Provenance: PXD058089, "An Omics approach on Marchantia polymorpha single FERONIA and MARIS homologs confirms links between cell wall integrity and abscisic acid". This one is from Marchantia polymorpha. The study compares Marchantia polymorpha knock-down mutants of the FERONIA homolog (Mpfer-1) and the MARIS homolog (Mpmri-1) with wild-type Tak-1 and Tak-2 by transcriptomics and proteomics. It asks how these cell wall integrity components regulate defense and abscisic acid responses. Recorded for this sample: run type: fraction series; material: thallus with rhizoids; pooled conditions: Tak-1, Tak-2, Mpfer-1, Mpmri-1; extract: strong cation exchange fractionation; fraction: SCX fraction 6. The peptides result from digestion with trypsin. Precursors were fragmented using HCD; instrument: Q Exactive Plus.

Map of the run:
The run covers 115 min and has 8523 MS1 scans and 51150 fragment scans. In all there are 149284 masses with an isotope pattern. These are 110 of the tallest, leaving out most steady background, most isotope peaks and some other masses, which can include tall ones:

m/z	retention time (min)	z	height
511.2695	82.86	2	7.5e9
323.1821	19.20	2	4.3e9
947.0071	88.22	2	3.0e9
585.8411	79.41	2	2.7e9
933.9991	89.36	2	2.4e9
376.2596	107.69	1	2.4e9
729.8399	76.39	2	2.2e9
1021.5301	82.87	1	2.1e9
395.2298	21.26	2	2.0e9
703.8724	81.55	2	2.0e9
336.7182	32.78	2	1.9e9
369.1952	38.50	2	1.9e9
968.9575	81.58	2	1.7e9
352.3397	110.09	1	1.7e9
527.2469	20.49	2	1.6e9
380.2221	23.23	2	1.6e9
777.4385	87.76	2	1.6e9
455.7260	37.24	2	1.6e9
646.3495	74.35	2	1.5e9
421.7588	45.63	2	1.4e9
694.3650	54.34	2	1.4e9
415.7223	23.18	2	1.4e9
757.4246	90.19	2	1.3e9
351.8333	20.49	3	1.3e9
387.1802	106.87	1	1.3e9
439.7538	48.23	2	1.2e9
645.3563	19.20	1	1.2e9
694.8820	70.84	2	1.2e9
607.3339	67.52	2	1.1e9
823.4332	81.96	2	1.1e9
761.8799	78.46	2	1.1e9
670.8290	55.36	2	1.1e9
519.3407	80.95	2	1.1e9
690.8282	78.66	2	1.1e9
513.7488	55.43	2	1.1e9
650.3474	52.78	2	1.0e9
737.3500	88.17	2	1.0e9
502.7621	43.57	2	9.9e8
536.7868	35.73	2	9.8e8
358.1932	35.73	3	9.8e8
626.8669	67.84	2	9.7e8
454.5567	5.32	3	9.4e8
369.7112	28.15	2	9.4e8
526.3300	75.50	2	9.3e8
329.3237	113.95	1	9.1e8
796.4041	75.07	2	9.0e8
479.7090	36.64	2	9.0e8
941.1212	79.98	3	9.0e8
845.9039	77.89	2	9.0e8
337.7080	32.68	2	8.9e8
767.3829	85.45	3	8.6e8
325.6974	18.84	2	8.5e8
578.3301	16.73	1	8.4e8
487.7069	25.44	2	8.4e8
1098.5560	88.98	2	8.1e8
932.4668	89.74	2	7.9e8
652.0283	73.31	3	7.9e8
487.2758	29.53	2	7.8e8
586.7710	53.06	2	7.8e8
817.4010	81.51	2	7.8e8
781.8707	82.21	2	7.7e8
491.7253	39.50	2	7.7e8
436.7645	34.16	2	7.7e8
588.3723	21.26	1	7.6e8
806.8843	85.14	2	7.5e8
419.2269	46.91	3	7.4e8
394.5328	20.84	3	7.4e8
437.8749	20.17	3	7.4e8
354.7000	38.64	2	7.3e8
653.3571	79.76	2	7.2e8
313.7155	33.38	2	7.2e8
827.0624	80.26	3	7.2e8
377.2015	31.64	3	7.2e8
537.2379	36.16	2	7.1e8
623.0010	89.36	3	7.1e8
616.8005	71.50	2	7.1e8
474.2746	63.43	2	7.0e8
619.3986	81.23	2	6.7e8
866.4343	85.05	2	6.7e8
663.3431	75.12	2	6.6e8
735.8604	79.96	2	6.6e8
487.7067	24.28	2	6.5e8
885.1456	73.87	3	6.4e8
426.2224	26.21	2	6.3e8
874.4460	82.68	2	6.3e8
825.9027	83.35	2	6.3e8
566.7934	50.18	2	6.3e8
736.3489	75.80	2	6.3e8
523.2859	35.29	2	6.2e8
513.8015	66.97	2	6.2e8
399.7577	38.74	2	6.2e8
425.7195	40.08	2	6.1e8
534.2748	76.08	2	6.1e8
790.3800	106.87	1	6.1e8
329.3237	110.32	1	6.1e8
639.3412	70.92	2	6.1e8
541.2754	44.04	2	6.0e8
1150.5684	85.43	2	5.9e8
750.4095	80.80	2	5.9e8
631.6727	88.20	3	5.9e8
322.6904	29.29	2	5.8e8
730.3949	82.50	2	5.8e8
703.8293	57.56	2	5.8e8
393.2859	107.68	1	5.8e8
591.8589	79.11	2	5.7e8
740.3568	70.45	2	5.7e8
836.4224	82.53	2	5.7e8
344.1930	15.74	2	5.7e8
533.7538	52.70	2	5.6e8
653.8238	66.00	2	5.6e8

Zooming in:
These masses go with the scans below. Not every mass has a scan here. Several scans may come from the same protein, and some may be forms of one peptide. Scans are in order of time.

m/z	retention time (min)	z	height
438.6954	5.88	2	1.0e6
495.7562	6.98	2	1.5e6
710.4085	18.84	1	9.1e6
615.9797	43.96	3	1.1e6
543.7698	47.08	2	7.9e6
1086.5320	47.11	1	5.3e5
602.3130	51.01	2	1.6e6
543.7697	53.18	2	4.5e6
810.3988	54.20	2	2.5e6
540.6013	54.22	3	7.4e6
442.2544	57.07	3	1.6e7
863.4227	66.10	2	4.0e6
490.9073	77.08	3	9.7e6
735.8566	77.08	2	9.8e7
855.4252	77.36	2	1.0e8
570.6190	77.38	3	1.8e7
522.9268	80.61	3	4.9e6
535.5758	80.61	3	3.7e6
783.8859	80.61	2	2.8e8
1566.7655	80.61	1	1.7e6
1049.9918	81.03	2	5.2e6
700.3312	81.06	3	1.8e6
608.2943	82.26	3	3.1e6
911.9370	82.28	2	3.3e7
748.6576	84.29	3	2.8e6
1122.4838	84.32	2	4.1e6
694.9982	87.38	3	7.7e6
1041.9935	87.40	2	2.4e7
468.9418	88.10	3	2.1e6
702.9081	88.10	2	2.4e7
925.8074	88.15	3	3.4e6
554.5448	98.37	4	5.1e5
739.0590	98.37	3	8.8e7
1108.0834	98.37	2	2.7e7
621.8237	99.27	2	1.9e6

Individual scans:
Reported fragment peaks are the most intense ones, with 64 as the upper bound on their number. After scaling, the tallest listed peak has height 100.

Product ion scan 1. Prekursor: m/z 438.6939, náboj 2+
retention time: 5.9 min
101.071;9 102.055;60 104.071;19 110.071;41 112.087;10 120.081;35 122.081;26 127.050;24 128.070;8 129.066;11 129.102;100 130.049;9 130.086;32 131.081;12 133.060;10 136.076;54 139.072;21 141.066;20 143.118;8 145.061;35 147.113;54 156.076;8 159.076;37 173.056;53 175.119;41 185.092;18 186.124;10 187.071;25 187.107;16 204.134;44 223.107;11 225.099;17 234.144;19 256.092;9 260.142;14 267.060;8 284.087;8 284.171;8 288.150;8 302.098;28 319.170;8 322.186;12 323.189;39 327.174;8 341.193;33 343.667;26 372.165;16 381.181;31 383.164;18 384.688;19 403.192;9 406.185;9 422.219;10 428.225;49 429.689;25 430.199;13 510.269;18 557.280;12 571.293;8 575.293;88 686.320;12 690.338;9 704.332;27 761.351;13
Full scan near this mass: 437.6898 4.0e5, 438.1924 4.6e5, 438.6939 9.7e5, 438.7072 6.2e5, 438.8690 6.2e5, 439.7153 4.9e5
Sequence: DGEFSHGK (prob. 0.99)
Fragment ions:
imm E: 102.06
imm H: 110.07
imm F: 120.08
y1-H2O: 129.10
y1-NH3: 130.09
a2: 145.06
y1: 147.11
GE-CO internal: 159.08
b2: 173.06
y2-H2O: 186.12
GE internal: 187.07
y2-NH3: 187.11
y2: 204.13
SH internal: 225.10
b3-H2O: 284.09
y5 2+: 288.15
b3: 302.10
y3: 341.19
y6-H2O 2+: 343.67
FSH internal: 372.17
y7 2+: 381.18
y4: 428.23
parent-H2O 2+: 429.69
y5-H2O: 557.28
y5: 575.29
y6-H2O: 686.32
y6: 704.33
y7: 761.35

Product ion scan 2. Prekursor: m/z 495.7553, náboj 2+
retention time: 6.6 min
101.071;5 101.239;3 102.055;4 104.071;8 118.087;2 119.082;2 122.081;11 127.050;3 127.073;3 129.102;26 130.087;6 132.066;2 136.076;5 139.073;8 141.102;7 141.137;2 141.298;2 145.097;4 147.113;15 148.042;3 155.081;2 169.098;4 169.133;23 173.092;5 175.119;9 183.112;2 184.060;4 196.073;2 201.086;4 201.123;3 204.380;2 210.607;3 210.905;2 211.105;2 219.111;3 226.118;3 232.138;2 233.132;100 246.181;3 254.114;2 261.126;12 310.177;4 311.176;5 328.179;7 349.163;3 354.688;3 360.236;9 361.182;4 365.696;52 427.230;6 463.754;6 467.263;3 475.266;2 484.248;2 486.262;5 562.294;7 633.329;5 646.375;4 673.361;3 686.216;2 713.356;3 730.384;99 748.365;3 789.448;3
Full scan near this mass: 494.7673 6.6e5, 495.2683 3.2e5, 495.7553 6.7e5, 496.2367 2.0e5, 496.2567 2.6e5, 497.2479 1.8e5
Sequence: M[+15.9949]IPASDKGR (prob. 0.99)
Fragment ions:
PA-CO internal: 141.10
PA internal: 169.10
y1: 175.12
y2: 232.14
a2: 233.13
b2: 261.13
y3: 360.24
y7 2+: 365.70
parent-CH4SO 2+: 463.75
y4: 475.27
y5: 562.29
y6: 633.33
y7-NH3: 713.36
y7: 730.38

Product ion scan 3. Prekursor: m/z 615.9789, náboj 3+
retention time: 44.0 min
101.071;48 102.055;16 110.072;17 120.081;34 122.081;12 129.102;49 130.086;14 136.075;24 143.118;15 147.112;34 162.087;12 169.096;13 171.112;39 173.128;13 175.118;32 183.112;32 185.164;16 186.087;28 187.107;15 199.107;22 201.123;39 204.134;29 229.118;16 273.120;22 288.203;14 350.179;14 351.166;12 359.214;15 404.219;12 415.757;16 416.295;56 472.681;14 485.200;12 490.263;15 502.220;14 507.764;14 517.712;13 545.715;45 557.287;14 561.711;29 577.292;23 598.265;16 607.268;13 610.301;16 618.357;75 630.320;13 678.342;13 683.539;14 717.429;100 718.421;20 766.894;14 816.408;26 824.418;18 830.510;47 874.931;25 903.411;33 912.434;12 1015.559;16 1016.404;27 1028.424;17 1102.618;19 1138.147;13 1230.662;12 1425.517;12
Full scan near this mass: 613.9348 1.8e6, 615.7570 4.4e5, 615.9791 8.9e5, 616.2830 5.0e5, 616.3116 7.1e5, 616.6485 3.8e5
Sequence: PTDNSTQSGQIVSDIRK (prob. 0.99)
Fragment ions:
imm Q: 101.07
y1-H2O: 129.10
y1-NH3: 130.09
y1: 147.11
a2: 171.11
b2: 199.11
QSG internal: 273.12
y6 2+: 359.21
y7 2+: 415.76
y3: 416.30
parent-NH3 3+: 610.30
y5: 618.36
y6: 717.43
y14 2+: 766.89
y15 2+: 824.42
y7: 830.51
y16 2+: 874.93
y10: 1102.62
y11: 1230.66

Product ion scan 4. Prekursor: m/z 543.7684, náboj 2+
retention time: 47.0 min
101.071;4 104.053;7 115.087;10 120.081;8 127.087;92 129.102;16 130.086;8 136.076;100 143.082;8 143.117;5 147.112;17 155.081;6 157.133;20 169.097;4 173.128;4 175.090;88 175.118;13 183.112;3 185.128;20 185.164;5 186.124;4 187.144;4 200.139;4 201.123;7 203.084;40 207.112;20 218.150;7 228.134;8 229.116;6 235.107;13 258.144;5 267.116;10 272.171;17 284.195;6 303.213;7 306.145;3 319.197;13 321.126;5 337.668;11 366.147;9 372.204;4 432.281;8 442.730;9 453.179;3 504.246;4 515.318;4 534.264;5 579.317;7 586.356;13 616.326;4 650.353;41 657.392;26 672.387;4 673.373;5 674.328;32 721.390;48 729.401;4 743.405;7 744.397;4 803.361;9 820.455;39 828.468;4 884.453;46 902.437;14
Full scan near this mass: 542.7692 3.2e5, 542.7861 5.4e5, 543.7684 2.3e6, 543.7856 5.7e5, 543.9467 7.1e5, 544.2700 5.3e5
Sequence: AMYAAM[+15.9949]LTAK (prob. 0.99)
Fragment ions:
imm M: 104.05
AA-CO internal: 115.09
y1-H2O: 129.10
y1-NH3: 130.09
imm Y: 136.08
AA internal: 143.08
y1: 147.11
a2: 175.09
y2-H2O: 200.14
y2-NH3: 201.12
b2: 203.08
YA-CO internal: 207.11
y2: 218.15
YA internal: 235.11
YAA internal: 306.15
y3: 319.20
b3: 366.15
y4: 432.28
y8 2+: 442.73
YAAM[+15.9949] internal: 453.18
y5-CH4SO: 515.32
y5: 579.32
y6-CH4SO: 586.36
y6: 650.35
y7-CH4SO: 657.39
y7: 721.39
y8-CH4SO: 820.46
y8: 884.45

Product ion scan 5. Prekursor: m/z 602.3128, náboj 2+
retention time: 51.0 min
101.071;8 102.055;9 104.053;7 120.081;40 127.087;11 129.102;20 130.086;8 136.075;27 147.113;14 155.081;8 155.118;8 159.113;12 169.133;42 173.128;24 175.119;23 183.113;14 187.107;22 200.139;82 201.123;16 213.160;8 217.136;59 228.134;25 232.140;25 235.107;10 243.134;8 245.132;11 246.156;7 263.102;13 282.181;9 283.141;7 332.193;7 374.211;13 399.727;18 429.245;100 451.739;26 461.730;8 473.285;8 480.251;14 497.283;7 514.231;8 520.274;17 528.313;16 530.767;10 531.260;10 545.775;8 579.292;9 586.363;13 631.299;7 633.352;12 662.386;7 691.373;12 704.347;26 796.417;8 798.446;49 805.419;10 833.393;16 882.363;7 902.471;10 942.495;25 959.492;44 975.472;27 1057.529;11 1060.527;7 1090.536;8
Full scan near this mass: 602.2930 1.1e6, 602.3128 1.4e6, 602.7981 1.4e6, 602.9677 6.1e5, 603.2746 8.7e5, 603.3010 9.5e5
Sequence: IMGPNYVPGQK (prob. 0.99)
Fragment ions:
imm Q: 101.07
imm M: 104.05
y1-H2O: 129.10
y1-NH3: 130.09
imm Y: 136.08
y1: 147.11
a2: 217.14
b2: 245.13
PGQ internal: 283.14
y3: 332.19
y4: 429.25
y8 2+: 451.74
y9 2+: 480.25
y5: 528.31
y10 2+: 545.78
y6: 691.37
y7: 805.42
y8: 902.47
y9: 959.49
y10: 1090.54
Further peaks fit a co-eluting peptide: FDGSPDAQIVR, charge 2, m/z 602.80; its peaks: y1 175.12, b2 263.10, y5 586.36, y7 798.45, y9 942.50, y10 1057.53

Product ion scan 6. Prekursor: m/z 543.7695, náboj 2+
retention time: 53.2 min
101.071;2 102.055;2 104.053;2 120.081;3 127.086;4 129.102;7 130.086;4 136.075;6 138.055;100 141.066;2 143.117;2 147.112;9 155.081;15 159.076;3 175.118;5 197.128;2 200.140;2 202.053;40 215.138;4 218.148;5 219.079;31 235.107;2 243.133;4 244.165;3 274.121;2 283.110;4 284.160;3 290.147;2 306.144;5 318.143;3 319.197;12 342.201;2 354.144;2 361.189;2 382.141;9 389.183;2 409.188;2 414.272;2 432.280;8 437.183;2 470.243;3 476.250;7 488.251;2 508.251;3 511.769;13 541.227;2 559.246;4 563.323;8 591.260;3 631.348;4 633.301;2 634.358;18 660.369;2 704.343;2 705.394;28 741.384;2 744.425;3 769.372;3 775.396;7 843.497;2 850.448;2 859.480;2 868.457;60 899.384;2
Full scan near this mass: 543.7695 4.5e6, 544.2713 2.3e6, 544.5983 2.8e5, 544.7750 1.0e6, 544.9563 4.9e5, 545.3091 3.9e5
Same precursor as scan 4, but 6 min later. A modification may sit on another residue here, which would move the fragments between the two sites. Recurring here: that scan's y1, y2, y3 and y4.
Sequence: AM[+15.9949]YAAMLTAK (prob. 0.99)
Fragment ions:
imm M: 104.05
y1-H2O: 129.10
y1-NH3: 130.09
imm Y: 136.08
y1: 147.11
b2-CH4SO: 155.08
LT-H2O internal: 197.13
y2-H2O: 200.14
LT internal: 215.14
y2: 218.15
b2: 219.08
YA internal: 235.11
AAM internal: 274.12
YAA internal: 306.14
b3-CH4SO: 318.14
y3: 319.20
a3: 354.14
b3: 382.14
b4-CH4SO: 389.18
y4-H2O: 414.27
y4: 432.28
YAAM internal: 437.18
y9-CH4SO 2+: 476.25
y9 2+: 508.25
parent-CH4SO 2+: 511.77
y5: 563.32
b6-CH4SO: 591.26
y6: 634.36
b7-CH4SO: 704.34
y7: 705.39
y8-H2O: 850.45
y8: 868.46

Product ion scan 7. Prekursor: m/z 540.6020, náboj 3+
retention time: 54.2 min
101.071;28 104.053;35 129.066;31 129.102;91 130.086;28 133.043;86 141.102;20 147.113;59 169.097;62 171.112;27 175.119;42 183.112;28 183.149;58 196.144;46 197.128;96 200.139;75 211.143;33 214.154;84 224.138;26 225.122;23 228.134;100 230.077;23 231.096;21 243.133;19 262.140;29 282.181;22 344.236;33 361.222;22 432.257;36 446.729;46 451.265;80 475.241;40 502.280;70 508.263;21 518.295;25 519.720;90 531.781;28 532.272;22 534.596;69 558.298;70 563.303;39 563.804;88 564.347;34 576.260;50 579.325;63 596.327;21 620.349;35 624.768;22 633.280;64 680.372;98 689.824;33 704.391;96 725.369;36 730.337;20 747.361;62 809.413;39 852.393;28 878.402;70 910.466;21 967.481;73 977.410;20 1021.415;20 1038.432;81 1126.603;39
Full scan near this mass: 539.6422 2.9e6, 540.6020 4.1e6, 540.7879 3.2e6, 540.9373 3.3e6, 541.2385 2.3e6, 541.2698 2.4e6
Sequence: QIINIC[+57.0215]MNDQKDK (prob. 0.99)
Fragment ions:
a1: 101.07
imm M: 104.05
y1-H2O: 129.10
y1-NH3: 130.09
imm C(cam): 133.04
y1: 147.11
a2: 214.15
b2-H2O: 224.14
b2-NH3: 225.12
y2: 262.14
b4-H2O: 451.27
y4: 518.30
y8 2+: 519.72
parent-H2O 3+: 534.60
b5-H2O: 564.35
y9 2+: 576.26
y10-NH3 2+: 624.77
y10 2+: 633.28
y11 2+: 689.82
b6-NH3: 725.37
y6-NH3: 730.34
y6: 747.36
y7: 878.40
y8-NH3: 1021.42
y8: 1038.43

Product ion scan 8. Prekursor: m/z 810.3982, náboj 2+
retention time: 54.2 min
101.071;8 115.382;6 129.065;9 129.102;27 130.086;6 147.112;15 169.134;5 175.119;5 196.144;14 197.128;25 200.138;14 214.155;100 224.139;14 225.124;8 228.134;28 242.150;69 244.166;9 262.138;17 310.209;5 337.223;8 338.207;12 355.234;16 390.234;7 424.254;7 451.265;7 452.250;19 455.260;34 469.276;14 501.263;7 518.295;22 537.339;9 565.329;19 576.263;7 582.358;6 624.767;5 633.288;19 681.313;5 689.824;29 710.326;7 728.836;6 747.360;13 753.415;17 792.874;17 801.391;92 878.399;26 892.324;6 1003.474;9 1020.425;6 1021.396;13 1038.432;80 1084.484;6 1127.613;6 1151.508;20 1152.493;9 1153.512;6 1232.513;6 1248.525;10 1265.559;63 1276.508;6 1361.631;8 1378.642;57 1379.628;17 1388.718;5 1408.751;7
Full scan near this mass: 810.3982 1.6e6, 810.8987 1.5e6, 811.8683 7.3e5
The same neutral mass as scan 7, at another charge and at about the same time. Recurring here: scan 7's y2, y4, y6, y7, y8, y9 2+, y10 2+ and y11 2+.
Sequence: QIINIC[+57.0215]MNDQKDK (prob. 0.99)
Fragment ions:
a1: 101.07
y1-H2O: 129.10
y1-NH3: 130.09
y1: 147.11
IN-CO internal: 200.14
a2: 214.16
b2-H2O: 224.14
b2-NH3: 225.12
IN internal: 228.13
b2: 242.15
y2: 262.14
b3-H2O: 337.22
b3-NH3: 338.21
b3: 355.23
y3: 390.23
b4-H2O: 451.27
b4-NH3: 452.25
b4: 469.28
y4-NH3: 501.26
y4: 518.30
b5-NH3: 565.33
y9 2+: 576.26
b5: 582.36
y10-NH3 2+: 624.77
y10 2+: 633.29
y11-NH3 2+: 681.31
y11 2+: 689.82
b12-NH3 2+: 728.84
y6: 747.36
parent-H2O 2+: 801.39
y7: 878.40
y8-H2O: 1020.43
y8-NH3: 1021.40
y8: 1038.43
b9-H2O: 1084.48
y9: 1151.51
y10-NH3: 1248.53
y10: 1265.56
y11-NH3: 1361.63
y11: 1378.64

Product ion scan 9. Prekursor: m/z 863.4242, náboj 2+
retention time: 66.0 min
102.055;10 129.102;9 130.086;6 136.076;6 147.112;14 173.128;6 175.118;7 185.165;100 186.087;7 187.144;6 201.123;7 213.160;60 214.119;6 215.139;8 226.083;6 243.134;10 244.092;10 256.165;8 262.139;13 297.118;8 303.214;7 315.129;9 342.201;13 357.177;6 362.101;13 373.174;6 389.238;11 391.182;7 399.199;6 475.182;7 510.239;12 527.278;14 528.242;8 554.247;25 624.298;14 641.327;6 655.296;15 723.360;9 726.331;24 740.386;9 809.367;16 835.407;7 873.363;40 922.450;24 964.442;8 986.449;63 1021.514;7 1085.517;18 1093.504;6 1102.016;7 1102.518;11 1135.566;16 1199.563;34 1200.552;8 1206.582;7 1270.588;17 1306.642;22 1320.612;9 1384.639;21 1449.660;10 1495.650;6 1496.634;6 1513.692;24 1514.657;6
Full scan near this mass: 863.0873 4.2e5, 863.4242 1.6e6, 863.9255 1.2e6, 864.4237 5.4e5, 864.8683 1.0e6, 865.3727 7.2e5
Sequence: VIENANVIM[+15.9949]ATYEDK (prob. 0.99)
Fragment ions:
imm E: 102.06
y1-H2O: 129.10
y1-NH3: 130.09
imm Y: 136.08
y1: 147.11
a2: 185.17
NA internal: 186.09
b2: 213.16
NV internal: 214.12
IE-CO internal: 215.14
EN-H2O internal: 226.08
IE internal: 243.13
EN internal: 244.09
y2: 262.14
ENA-H2O internal: 297.12
ENA internal: 315.13
b3: 342.20
IEN internal: 357.18
y3-H2O: 373.17
y3: 391.18
NANV internal: 399.20
b5: 527.28
y4: 554.25
b6-NH3: 624.30
b6: 641.33
y5: 655.30
b7-NH3: 723.36
y6: 726.33
b7: 740.39
y7-CH4SO: 809.37
y7: 873.36
y8-CH4SO: 922.45
y8: 986.45
y9-CH4SO: 1021.51
y9: 1085.52
y10-CH4SO: 1135.57
y10: 1199.56
y11: 1270.59
y12: 1384.64
y13: 1513.69

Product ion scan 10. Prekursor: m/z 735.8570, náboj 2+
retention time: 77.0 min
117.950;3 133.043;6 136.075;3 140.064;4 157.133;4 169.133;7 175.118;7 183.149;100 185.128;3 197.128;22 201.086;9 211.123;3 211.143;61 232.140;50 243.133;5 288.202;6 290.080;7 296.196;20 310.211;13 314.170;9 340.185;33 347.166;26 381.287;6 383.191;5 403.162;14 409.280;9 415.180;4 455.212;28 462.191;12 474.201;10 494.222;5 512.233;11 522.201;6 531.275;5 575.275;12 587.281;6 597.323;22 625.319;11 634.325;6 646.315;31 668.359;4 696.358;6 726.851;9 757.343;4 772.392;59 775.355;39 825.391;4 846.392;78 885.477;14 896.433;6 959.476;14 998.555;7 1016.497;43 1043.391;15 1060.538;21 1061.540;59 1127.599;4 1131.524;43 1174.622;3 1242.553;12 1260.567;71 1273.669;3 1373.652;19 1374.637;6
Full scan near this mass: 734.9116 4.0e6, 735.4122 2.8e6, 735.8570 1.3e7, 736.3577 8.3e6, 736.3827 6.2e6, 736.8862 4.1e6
Sequence: PLEDGLAEAIDDGR (prob. 0.99)
Fragment ions:
LA-CO internal: 157.13
y1: 175.12
a2: 183.15
LA internal: 185.13
AE internal: 201.09
b2: 211.14
y2: 232.14
LE internal: 243.13
LAE internal: 314.17
b3: 340.19
y3: 347.17
LEDG internal: 415.18
b4: 455.21
y4: 462.19
b5-H2O: 494.22
b5: 512.23
y5: 575.28
a6: 597.32
b6: 625.32
y6: 646.32
a7: 668.36
b7: 696.36
parent-H2O 2+: 726.85
y7-H2O: 757.34
y7: 775.36
b8: 825.39
y8: 846.39
b9: 896.43
y9: 959.48
y10: 1016.50
y11: 1131.52
y12-H2O: 1242.55
y12: 1260.57
y13: 1373.65

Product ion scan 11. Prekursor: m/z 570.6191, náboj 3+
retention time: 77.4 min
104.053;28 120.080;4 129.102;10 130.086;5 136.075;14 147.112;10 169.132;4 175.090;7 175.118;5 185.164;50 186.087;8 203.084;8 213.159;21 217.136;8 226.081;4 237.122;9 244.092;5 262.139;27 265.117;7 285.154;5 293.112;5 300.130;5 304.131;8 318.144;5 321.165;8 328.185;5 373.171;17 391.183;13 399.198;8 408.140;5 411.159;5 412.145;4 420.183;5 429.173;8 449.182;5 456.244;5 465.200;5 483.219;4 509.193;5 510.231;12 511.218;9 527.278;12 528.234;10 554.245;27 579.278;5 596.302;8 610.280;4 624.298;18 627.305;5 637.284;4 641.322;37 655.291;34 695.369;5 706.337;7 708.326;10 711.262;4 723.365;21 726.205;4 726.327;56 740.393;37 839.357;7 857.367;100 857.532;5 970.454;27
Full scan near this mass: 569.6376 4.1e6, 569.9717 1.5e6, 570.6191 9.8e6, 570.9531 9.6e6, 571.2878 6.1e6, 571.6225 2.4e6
Compared with scan 9, this peptide measures about 16.00 Da lighter. The peaks in common include scan 9's b6, b7, y1, y2, y3, y4, y5 and y6. Moved by the same mass: scan 9's y7 to 857.37, y8 to 970.45.
Sequence: VIENANVIMATYEDK (prob. 0.99)
Fragment ions:
imm M: 104.05
y1-H2O: 129.10
y1-NH3: 130.09
imm Y: 136.08
y1: 147.11
MA-CO internal: 175.09
a2: 185.16
NA internal: 186.09
MA internal: 203.08
b2: 213.16
EN-H2O internal: 226.08
TY-CO internal: 237.12
EN internal: 244.09
y2: 262.14
TY internal: 265.12
ANV internal: 285.15
YE internal: 293.11
NAN internal: 300.13
MAT internal: 304.13
y3-H2O: 373.17
y3: 391.18
NANV internal: 399.20
YED internal: 408.14
y7-H2O 2+: 420.18
ENAN internal: 429.17
b4: 456.24
ATYE internal: 465.20
b5: 527.28
y4: 554.25
b6-NH3: 624.30
y5-H2O: 637.28
b6: 641.32
y5: 655.29
b7-NH3: 723.37
y6: 726.33
b7: 740.39
y7-H2O: 839.36
y7: 857.37
y8: 970.45

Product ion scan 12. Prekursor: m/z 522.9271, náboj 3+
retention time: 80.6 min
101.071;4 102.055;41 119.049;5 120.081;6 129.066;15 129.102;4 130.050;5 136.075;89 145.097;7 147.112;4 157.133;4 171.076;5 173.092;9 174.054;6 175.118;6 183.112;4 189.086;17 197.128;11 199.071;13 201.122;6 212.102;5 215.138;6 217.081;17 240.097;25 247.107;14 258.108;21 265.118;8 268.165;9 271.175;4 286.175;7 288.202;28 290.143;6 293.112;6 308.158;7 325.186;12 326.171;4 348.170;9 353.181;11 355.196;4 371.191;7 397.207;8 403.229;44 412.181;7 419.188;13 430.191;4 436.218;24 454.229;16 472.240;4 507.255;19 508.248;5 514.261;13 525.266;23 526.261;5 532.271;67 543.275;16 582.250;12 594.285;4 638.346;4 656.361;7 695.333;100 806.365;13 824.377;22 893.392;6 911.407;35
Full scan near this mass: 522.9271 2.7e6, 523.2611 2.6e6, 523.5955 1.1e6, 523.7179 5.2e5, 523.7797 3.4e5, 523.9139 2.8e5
Sequence: EQITALSEYEDRL (prob. 0.99)
Fragment ions:
imm Q: 101.07
a1: 102.06
imm Y: 136.08
TA-CO internal: 145.10
TA internal: 173.09
LS-H2O internal: 183.11
SE-CO internal: 189.09
IT-H2O internal: 197.13
SE-H2O internal: 199.07
LS internal: 201.12
IT internal: 215.14
SE internal: 217.08
b2-H2O: 240.10
b2: 258.11
EY-CO internal: 265.12
ITA-H2O internal: 268.17
y2-NH3: 271.18
ITA internal: 286.18
y2: 288.20
EY internal: 293.11
y5 2+: 348.17
b3-H2O: 353.18
b3: 371.19
y3: 403.23
b4-H2O: 454.23
b4: 472.24
y4-H2O: 514.26
b5-H2O: 525.27
y4: 532.27
b5: 543.28
b6-H2O: 638.35
b6: 656.36
y5: 695.33
y6-H2O: 806.37
y6: 824.38
y7-H2O: 893.39
y7: 911.41

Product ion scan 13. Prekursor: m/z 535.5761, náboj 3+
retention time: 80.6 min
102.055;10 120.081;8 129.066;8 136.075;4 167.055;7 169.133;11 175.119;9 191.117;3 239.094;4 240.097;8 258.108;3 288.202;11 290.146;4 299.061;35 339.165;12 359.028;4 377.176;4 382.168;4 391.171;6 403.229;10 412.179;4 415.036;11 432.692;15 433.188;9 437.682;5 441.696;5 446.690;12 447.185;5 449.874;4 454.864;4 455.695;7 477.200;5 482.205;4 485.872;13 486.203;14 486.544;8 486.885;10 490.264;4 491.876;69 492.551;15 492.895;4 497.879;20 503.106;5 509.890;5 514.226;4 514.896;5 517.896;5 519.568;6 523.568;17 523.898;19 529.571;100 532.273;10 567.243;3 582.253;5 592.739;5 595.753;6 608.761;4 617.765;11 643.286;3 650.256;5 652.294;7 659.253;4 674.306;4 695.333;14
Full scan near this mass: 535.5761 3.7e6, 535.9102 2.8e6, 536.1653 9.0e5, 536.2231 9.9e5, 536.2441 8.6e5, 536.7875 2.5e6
Relative to scan 12, the neutral mass is about 37.95 Da heavier. The peaks in common include scan 12's b2, y2, y3, y4 and y5.
Sequence: EQITALSEYEDRL with a calcium ion in place of two protons (+37.947 Da) (unlocalised) (prob. 0.90)
Fragment ions:
a1: 102.06
imm Y: 136.08
b2-H2O: 240.10
b2: 258.11
y2: 288.20
y5-H2O 2+: 339.17
y3: 403.23
y10 3+: 412.18
y11 3+: 449.87
parent-H2O 3+: 529.57
y4: 532.27
y9 2+: 567.24
y10-H2O 2+: 608.76
y10 2+: 617.77
y11 2+: 674.31
y5: 695.33

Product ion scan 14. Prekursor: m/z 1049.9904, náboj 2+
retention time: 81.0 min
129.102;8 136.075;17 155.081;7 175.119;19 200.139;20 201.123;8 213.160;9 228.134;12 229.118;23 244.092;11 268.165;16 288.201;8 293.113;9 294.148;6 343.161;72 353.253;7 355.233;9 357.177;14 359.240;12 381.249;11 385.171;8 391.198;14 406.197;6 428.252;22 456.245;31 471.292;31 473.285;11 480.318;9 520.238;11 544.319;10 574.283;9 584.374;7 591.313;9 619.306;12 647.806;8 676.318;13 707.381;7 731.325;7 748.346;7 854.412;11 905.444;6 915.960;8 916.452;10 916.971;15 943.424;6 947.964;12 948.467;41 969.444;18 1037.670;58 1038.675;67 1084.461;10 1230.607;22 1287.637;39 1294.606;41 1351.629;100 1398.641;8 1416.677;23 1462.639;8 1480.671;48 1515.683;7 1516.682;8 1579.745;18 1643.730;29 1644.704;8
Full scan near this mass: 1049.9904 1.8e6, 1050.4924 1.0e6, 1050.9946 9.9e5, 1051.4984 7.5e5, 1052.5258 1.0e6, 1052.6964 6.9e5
Sequence: VENLYEGPLDDM[+15.9949]YANAIR (prob. 0.99)
Fragment ions:
imm Y: 136.08
GP internal: 155.08
y1: 175.12
NL-CO internal: 200.14
a2: 201.12
NL internal: 228.13
b2: 229.12
EN internal: 244.09
GPL internal: 268.17
y2: 288.20
YE internal: 293.11
b3: 343.16
ENL internal: 357.18
y3: 359.24
NLY internal: 391.20
LYE internal: 406.20
a4: 428.25
b4: 456.25
y4: 473.29
ENLY internal: 520.24
y5: 544.32
a5: 591.31
b5: 619.31
y11 2+: 647.81
y12 2+: 676.32
y6: 707.38
b6-NH3: 731.33
b6: 748.35
y7: 854.41
y8-CH4SO: 905.44
y8: 969.44
y9: 1084.46
y11-CH4SO: 1230.61
y12-CH4SO: 1287.64
y11: 1294.61
y12: 1351.63
y13-CH4SO: 1416.68
y13: 1480.67
y14-CH4SO: 1579.75
y14: 1643.73

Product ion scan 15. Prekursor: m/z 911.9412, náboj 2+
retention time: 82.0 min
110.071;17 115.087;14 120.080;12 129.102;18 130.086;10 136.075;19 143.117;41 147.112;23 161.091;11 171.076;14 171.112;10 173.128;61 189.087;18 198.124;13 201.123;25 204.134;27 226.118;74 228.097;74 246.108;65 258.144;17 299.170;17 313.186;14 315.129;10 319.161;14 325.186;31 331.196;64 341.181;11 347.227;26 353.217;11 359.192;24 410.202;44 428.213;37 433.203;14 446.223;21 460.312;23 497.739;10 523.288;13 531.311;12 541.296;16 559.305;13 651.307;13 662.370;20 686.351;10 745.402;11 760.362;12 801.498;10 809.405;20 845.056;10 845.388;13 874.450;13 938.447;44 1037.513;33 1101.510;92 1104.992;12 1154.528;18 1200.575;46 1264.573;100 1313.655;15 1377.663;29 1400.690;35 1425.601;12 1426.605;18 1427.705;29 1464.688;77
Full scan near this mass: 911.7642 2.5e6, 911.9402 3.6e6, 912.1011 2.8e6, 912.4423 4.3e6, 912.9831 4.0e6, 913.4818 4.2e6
Sequence: STGISLYYEM[+15.9949]SDLSLK (prob. 0.99)
Fragment ions:
y1-H2O: 129.10
y1-NH3: 130.09
imm Y: 136.08
GI-CO internal: 143.12
y1: 147.11
a2: 161.09
b2-H2O: 171.08
GI internal: 171.11
IS-CO internal: 173.13
b2: 189.09
IS internal: 201.12
b3-H2O: 228.10
b3: 246.11
GIS internal: 258.14
a4: 331.20
b4-H2O: 341.18
y3: 347.23
b4: 359.19
b5-H2O: 428.21
b5: 446.22
y4: 460.31
a6: 531.31
b6-H2O: 541.30
b6: 559.31
y6: 662.37
y7-CH4SO: 745.40
y7: 809.41
y8-CH4SO: 874.45
y8: 938.45
y9-CH4SO: 1037.51
y9: 1101.51
y10-CH4SO: 1200.58
y10: 1264.57
y11-CH4SO: 1313.66
y11: 1377.66
y12-CH4SO: 1400.69
y12: 1464.69

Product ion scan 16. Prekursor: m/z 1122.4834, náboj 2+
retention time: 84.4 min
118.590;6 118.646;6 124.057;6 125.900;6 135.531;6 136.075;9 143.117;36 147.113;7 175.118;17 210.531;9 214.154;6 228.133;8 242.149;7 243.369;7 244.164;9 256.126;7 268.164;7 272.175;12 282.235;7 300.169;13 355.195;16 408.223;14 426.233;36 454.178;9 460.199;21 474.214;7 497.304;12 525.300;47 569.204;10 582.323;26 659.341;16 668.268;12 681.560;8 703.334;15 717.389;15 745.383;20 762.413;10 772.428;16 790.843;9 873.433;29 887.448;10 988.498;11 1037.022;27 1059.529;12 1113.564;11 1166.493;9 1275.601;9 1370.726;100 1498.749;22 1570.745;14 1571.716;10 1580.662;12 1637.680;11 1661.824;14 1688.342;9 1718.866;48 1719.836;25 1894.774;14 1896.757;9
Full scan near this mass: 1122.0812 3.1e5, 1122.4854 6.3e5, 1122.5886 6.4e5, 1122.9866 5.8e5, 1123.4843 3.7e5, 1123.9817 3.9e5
Sequence: IWC[+57.0215]FGPDTTGPNMVVDM[+15.9949]C[+57.0215]K (prob. 0.90)
Fragment ions:
y1: 147.11
a2: 272.18
b2: 300.17
y3: 454.18
b3: 460.20
y4: 569.20
y5: 668.27
y14 2+: 790.84
y10: 1166.49
y14: 1580.66
y15: 1637.68

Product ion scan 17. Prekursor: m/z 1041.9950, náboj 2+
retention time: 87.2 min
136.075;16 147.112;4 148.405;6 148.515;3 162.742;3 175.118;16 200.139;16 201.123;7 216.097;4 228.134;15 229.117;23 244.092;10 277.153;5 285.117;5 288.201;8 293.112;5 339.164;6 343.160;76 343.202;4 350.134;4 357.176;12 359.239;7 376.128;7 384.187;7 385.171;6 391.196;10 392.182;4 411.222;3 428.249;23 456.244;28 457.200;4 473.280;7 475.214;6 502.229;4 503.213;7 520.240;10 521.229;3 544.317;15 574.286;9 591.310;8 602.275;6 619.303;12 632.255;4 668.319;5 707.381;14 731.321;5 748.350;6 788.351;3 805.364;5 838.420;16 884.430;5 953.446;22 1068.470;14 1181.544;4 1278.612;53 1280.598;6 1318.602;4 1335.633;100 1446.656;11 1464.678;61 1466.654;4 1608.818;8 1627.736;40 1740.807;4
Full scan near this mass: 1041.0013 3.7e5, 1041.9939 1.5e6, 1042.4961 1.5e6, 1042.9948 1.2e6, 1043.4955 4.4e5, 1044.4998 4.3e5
Relative to scan 14, the neutral mass is about 15.99 Da lighter. The peaks in common include scan 14's b5, b6, y1, y2, y3, y4, y5 and y6. Moved by the same mass: scan 14's y7 to 838.42, y8 to 953.45, y9 to 1068.47, y11 to 1278.61, y12 to 1335.63.
Sequence: VENLYEGPLDDMYANAIR (prob. 0.99)
Fragment ions:
imm Y: 136.08
y1: 175.12
NL-CO internal: 200.14
a2: 201.12
EN-CO internal: 216.10
NL internal: 228.13
b2: 229.12
EN internal: 244.09
LY internal: 277.15
y2: 288.20
YE internal: 293.11
ENL-H2O internal: 339.16
b3: 343.16
YEG internal: 350.13
ENL internal: 357.18
y3: 359.24
NLY internal: 391.20
a4: 428.25
b4: 456.24
y4: 473.28
ENLY internal: 520.24
y5: 544.32
a5: 591.31
b5-NH3: 602.28
b5: 619.30
y12 2+: 668.32
y6: 707.38
b6-NH3: 731.32
b6: 748.35
b7-NH3: 788.35
b7: 805.36
y7: 838.42
y8: 953.45
y9: 1068.47
y10: 1181.54
y11: 1278.61
y12-NH3: 1318.60
y12: 1335.63
y13-H2O: 1446.66
y13: 1464.68
y14: 1627.74
y15: 1740.81

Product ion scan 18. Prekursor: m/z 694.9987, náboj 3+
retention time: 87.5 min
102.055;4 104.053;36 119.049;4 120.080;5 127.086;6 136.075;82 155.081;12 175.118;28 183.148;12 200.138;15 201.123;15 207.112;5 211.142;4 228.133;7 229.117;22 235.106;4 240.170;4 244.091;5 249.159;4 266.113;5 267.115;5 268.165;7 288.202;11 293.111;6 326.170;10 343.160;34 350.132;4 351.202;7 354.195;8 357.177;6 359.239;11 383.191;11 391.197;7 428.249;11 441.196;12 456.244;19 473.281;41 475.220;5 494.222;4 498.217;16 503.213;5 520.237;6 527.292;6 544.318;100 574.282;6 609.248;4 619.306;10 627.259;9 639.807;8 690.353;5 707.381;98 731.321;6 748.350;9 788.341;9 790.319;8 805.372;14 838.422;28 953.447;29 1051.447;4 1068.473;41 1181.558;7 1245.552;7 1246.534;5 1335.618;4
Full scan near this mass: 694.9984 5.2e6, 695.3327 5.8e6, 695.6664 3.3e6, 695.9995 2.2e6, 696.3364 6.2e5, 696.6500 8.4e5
Same neutral mass as scan 17, at another charge and at about the same time. Recurring here: scan 17's y3, y4, y5, y6, y7, y8, y9 and y10.
Sequence: VENLYEGPLDDMYANAIR (prob. 0.99)
Fragment ions:
imm E: 102.06
imm M: 104.05
GP-CO internal: 127.09
imm Y: 136.08
GP internal: 155.08
y1: 175.12
PL-CO internal: 183.15
NL-CO internal: 200.14
a2: 201.12
YA-CO internal: 207.11
PL internal: 211.14
NL internal: 228.13
b2: 229.12
YA internal: 235.11
EN internal: 244.09
GPL internal: 268.17
y2: 288.20
YE internal: 293.11
PLD internal: 326.17
b3: 343.16
YEG internal: 350.13
y6 2+: 354.20
ENL internal: 357.18
y3: 359.24
GPLD internal: 383.19
NLY internal: 391.20
a4: 428.25
PLDD internal: 441.20
b4: 456.24
y4: 473.28
ENLY internal: 520.24
y5-NH3: 527.29
y5: 544.32
b5: 619.31
y11 2+: 639.81
y6-NH3: 690.35
y6: 707.38
b6-NH3: 731.32
b6: 748.35
b7-NH3: 788.34
b7: 805.37
y7: 838.42
y8: 953.45
y9-NH3: 1051.45
y9: 1068.47
y10: 1181.56
b11: 1245.55

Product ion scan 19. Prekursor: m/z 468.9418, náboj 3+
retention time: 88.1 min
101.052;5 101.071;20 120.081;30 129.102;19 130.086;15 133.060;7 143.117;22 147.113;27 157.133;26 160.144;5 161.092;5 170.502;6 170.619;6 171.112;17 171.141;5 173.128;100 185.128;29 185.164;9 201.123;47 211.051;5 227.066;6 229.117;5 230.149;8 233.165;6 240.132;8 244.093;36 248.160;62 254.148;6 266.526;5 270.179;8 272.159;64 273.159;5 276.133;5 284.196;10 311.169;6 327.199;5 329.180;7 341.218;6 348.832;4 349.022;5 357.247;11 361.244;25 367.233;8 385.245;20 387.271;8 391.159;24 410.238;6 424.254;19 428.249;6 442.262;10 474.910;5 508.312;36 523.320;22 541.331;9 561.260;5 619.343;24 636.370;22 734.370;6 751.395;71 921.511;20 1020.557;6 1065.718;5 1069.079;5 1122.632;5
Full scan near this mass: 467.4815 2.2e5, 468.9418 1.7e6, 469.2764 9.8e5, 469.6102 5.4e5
Sequence: TVALVGLDQFITK (prob. 0.99)
Fragment ions:
imm Q: 101.07
imm F: 120.08
y1-H2O: 129.10
y1-NH3: 130.09
VA-CO internal: 143.12
y1: 147.11
AL-CO internal: 157.13
VA internal: 171.11
a2: 173.13
AL internal: 185.13
b2: 201.12
LD internal: 229.12
y2-H2O: 230.15
DQ internal: 244.09
y2: 248.16
b3-H2O: 254.15
LVG internal: 270.18
b3: 272.16
QF internal: 276.13
VAL internal: 284.20
ALVG internal: 341.22
a4: 357.25
y3: 361.24
b4-H2O: 367.23
b4: 385.25
DQF internal: 391.16
y4: 508.31
b6-H2O: 523.32
b6: 541.33
y5-NH3: 619.34
y5: 636.37
y6-NH3: 734.37
y6: 751.40
y8: 921.51
y9: 1020.56

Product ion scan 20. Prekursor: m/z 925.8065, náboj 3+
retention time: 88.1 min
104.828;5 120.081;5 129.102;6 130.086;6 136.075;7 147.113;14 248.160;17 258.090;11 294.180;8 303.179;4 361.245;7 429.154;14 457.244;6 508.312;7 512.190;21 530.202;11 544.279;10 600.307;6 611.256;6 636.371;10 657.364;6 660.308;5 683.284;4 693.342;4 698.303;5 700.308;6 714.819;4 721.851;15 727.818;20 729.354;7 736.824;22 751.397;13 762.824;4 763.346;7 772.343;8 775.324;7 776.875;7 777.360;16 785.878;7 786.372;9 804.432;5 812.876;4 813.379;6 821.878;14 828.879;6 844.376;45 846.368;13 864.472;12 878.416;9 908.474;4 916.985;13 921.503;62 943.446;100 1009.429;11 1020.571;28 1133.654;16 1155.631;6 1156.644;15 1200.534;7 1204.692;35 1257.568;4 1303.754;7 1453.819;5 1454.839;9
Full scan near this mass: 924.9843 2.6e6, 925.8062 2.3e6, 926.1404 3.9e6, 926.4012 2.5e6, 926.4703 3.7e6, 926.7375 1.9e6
Compared with scan 19, this peptide measures about 1370.59 Da heavier. Shared peaks include scan 19's y1, y2, y3, y4, y5, y6, y8 and y9.
Sequence: RQESVEDVPC[+57.0215]GNTVALVGLDQFITK (prob. 0.99)
Fragment ions:
imm F: 120.08
y1-H2O: 129.10
y1-NH3: 130.09
y1: 147.11
y2: 248.16
PC[+57.0215] internal: 258.09
y3: 361.25
PC[+57.0215]GN internal: 429.15
y4: 508.31
PC[+57.0215]GNT internal: 530.20
b5: 600.31
y5: 636.37
b13-H2O 2+: 727.82
b6: 729.35
b13 2+: 736.82
y6: 751.40
b14-H2O 2+: 777.36
b15-H2O 2+: 812.88
b15-H2O 2+ M+1: 813.38
b15 2+: 821.88
b7: 844.38
y7: 864.47
b16 2+: 878.42
y17-NH3 2+: 908.47
y17 2+: 916.99
y8: 921.50
b8: 943.45
y9: 1020.57
y10: 1133.65
b10: 1200.53
y11: 1204.69
y12: 1303.75

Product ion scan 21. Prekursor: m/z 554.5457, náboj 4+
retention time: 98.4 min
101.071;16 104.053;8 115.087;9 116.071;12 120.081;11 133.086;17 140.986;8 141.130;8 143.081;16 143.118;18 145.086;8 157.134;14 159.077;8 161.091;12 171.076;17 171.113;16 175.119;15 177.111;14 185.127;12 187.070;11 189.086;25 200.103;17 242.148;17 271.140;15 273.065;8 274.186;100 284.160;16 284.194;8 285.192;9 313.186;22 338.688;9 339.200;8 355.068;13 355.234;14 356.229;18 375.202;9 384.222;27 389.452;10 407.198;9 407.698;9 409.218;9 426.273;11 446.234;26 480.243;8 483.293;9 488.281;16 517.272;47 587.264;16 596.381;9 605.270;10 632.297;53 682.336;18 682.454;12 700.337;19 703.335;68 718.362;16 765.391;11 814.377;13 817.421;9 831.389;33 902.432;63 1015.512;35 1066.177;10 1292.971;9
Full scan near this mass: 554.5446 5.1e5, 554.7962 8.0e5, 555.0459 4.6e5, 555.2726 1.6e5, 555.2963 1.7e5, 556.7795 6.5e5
Sequence: STLTDSLVAAAGIIAQADAGDVR (prob. 0.99)
Fragment ions:
imm Q: 101.07
AA-CO internal: 115.09
AA internal: 143.08
VA-CO internal: 143.12
IA-CO internal: 157.13
AD-CO internal: 159.08
a2: 161.09
b2-H2O: 171.08
VA internal: 171.11
y1: 175.12
IA internal: 185.13
AD internal: 187.07
b2: 189.09
AQ internal: 200.10
VAA internal: 242.15
AQA internal: 271.14
y2: 274.19
b3-H2O: 284.16
LVA internal: 284.19
IAQ internal: 313.19
LVAA internal: 355.23
IAQA internal: 384.22
y8-H2O 2+: 407.20
y8-H2O 2+ M+1: 407.70
IIAQ internal: 426.27
y4: 446.23
y5: 517.27
b6-H2O: 587.26
b6: 605.27
y6: 632.30
y7: 703.34
b7: 718.36
b8: 817.42
y8: 831.39
y9: 902.43
y10: 1015.51

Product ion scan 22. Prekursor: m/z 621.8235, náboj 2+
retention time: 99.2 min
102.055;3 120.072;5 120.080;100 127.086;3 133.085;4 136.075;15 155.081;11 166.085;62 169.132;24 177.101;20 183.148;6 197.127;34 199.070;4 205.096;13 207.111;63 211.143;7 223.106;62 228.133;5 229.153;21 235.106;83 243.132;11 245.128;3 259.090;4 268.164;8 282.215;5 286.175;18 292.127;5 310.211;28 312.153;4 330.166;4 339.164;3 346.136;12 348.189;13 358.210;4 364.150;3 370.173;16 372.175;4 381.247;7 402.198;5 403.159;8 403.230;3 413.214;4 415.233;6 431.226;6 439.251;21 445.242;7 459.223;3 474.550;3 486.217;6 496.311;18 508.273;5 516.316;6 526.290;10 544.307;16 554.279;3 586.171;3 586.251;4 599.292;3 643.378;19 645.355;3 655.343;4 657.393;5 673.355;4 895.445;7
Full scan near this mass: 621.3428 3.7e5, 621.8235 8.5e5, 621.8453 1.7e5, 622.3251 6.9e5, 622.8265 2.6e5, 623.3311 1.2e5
Sequence: AYLPVIESFGF (prob. 0.99)
Fragment ions:
imm E: 102.06
imm F: 120.08
imm Y: 136.08
y1: 166.09
PV-CO internal: 169.13
LP-CO internal: 183.15
PV internal: 197.13
y2-H2O: 205.10
a2: 207.11
LP internal: 211.14
y2: 223.11
b2: 235.11
IE internal: 243.13
SFG internal: 292.13
LPV internal: 310.21
IES-H2O internal: 312.15
IES internal: 330.17
ESF-H2O internal: 346.14
b3: 348.19
ESF internal: 364.15
y3: 370.17
PVIE internal: 439.25
b4: 445.24
a5: 516.32
b5: 544.31
y5: 586.25
b6: 657.39
PVIESF internal: 673.36
y8: 895.45

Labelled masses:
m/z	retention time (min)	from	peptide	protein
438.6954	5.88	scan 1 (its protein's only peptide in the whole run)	DGEFSHGK	YbaK/aminoacyl-tRNA synthetase-associated domain-containing protein (A0A176WAF7) (rests on one peptide)
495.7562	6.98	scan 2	M[+15.9949]IPASDKGR	Tr-type G domain-containing protein (A0A176VGF7)
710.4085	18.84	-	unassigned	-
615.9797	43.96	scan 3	PTDNSTQSGQIVSDIRK	Tr-type G domain-containing protein (A0A176VGF7)
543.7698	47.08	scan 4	AMYAAM[+15.9949]LTAK	Tr-type G domain-containing protein (A0A176VGF7)
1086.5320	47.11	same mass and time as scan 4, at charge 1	AMYAAM[+15.9949]LTAK	Tr-type G domain-containing protein (A0A176VGF7)
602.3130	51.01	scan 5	IMGPNYVPGQK	Tr-type G domain-containing protein (A0A176VGF7)
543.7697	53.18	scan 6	AM[+15.9949]YAAMLTAK	Tr-type G domain-containing protein (A0A176VGF7)
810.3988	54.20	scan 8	QIINIC[+57.0215]MNDQKDK	Tr-type G domain-containing protein (A0A176VGF7)
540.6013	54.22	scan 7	QIINIC[+57.0215]MNDQKDK	Tr-type G domain-containing protein (A0A176VGF7)
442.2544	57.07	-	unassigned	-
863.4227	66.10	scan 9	VIENANVIM[+15.9949]ATYEDK	Tr-type G domain-containing protein (A0A176VGF7)
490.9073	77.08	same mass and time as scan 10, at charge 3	PLEDGLAEAIDDGR	Tr-type G domain-containing protein (A0A176VGF7)
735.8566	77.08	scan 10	PLEDGLAEAIDDGR	Tr-type G domain-containing protein (A0A176VGF7)
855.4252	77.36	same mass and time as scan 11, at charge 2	VIENANVIMATYEDK	Tr-type G domain-containing protein (A0A176VGF7)
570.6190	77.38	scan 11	VIENANVIMATYEDK	Tr-type G domain-containing protein (A0A176VGF7)
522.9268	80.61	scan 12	EQITALSEYEDRL	Tr-type G domain-containing protein (A0A176VGF7)
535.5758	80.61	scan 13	EQITALSEYEDRL with a calcium ion in place of two protons (+37.947 Da) (unlocalised)	Tr-type G domain-containing protein (A0A176VGF7)
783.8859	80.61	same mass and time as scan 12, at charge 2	EQITALSEYEDRL	Tr-type G domain-containing protein (A0A176VGF7)
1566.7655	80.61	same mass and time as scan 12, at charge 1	EQITALSEYEDRL	Tr-type G domain-containing protein (A0A176VGF7)
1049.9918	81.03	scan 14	VENLYEGPLDDM[+15.9949]YANAIR	Tr-type G domain-containing protein (A0A176VGF7)
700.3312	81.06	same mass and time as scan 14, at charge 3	VENLYEGPLDDM[+15.9949]YANAIR	Tr-type G domain-containing protein (A0A176VGF7)
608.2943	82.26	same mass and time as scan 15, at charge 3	STGISLYYEM[+15.9949]SDLSLK	Tr-type G domain-containing protein (A0A176VGF7)
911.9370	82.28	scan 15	STGISLYYEM[+15.9949]SDLSLK	Tr-type G domain-containing protein (A0A176VGF7)
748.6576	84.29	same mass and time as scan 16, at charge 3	IWC[+57.0215]FGPDTTGPNMVVDM[+15.9949]C[+57.0215]K	Tr-type G domain-containing protein (A0A176VGF7)
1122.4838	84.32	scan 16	IWC[+57.0215]FGPDTTGPNMVVDM[+15.9949]C[+57.0215]K	Tr-type G domain-containing protein (A0A176VGF7)
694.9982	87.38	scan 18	VENLYEGPLDDMYANAIR	Tr-type G domain-containing protein (A0A176VGF7)
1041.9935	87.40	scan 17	VENLYEGPLDDMYANAIR	Tr-type G domain-containing protein (A0A176VGF7)
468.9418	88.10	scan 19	TVALVGLDQFITK	Tr-type G domain-containing protein (A0A176VGF7)
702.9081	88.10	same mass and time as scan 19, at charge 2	TVALVGLDQFITK	Tr-type G domain-containing protein (A0A176VGF7)
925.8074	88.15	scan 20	RQESVEDVPC[+57.0215]GNTVALVGLDQFITK	Tr-type G domain-containing protein (A0A176VGF7)
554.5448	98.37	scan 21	STLTDSLVAAAGIIAQADAGDVR	Tr-type G domain-containing protein (A0A176VGF7)
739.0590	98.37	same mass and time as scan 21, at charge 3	STLTDSLVAAAGIIAQADAGDVR	Tr-type G domain-containing protein (A0A176VGF7)
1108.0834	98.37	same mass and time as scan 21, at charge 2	STLTDSLVAAAGIIAQADAGDVR	Tr-type G domain-containing protein (A0A176VGF7)
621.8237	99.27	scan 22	AYLPVIESFGF	Tr-type G domain-containing protein (A0A176VGF7)

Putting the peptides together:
- Scans 2, 3, 4, 5, 6, 7, 8, 9, 10, 11, 12, 13, 14, 15, 16, 17, 18, 19, 20, 21 and 22: 15 peptides of Tr-type G domain-containing protein (AXG93_1040s1360, A0A176VGF7). These scans cover residues 33-55, 72-87, 181-195, 281-293, 351-368, 383-391, 411-421, 439-463, 593-606, 634-652, 713-722, 771-781, 809-825 and 831-843 of its 843 residues.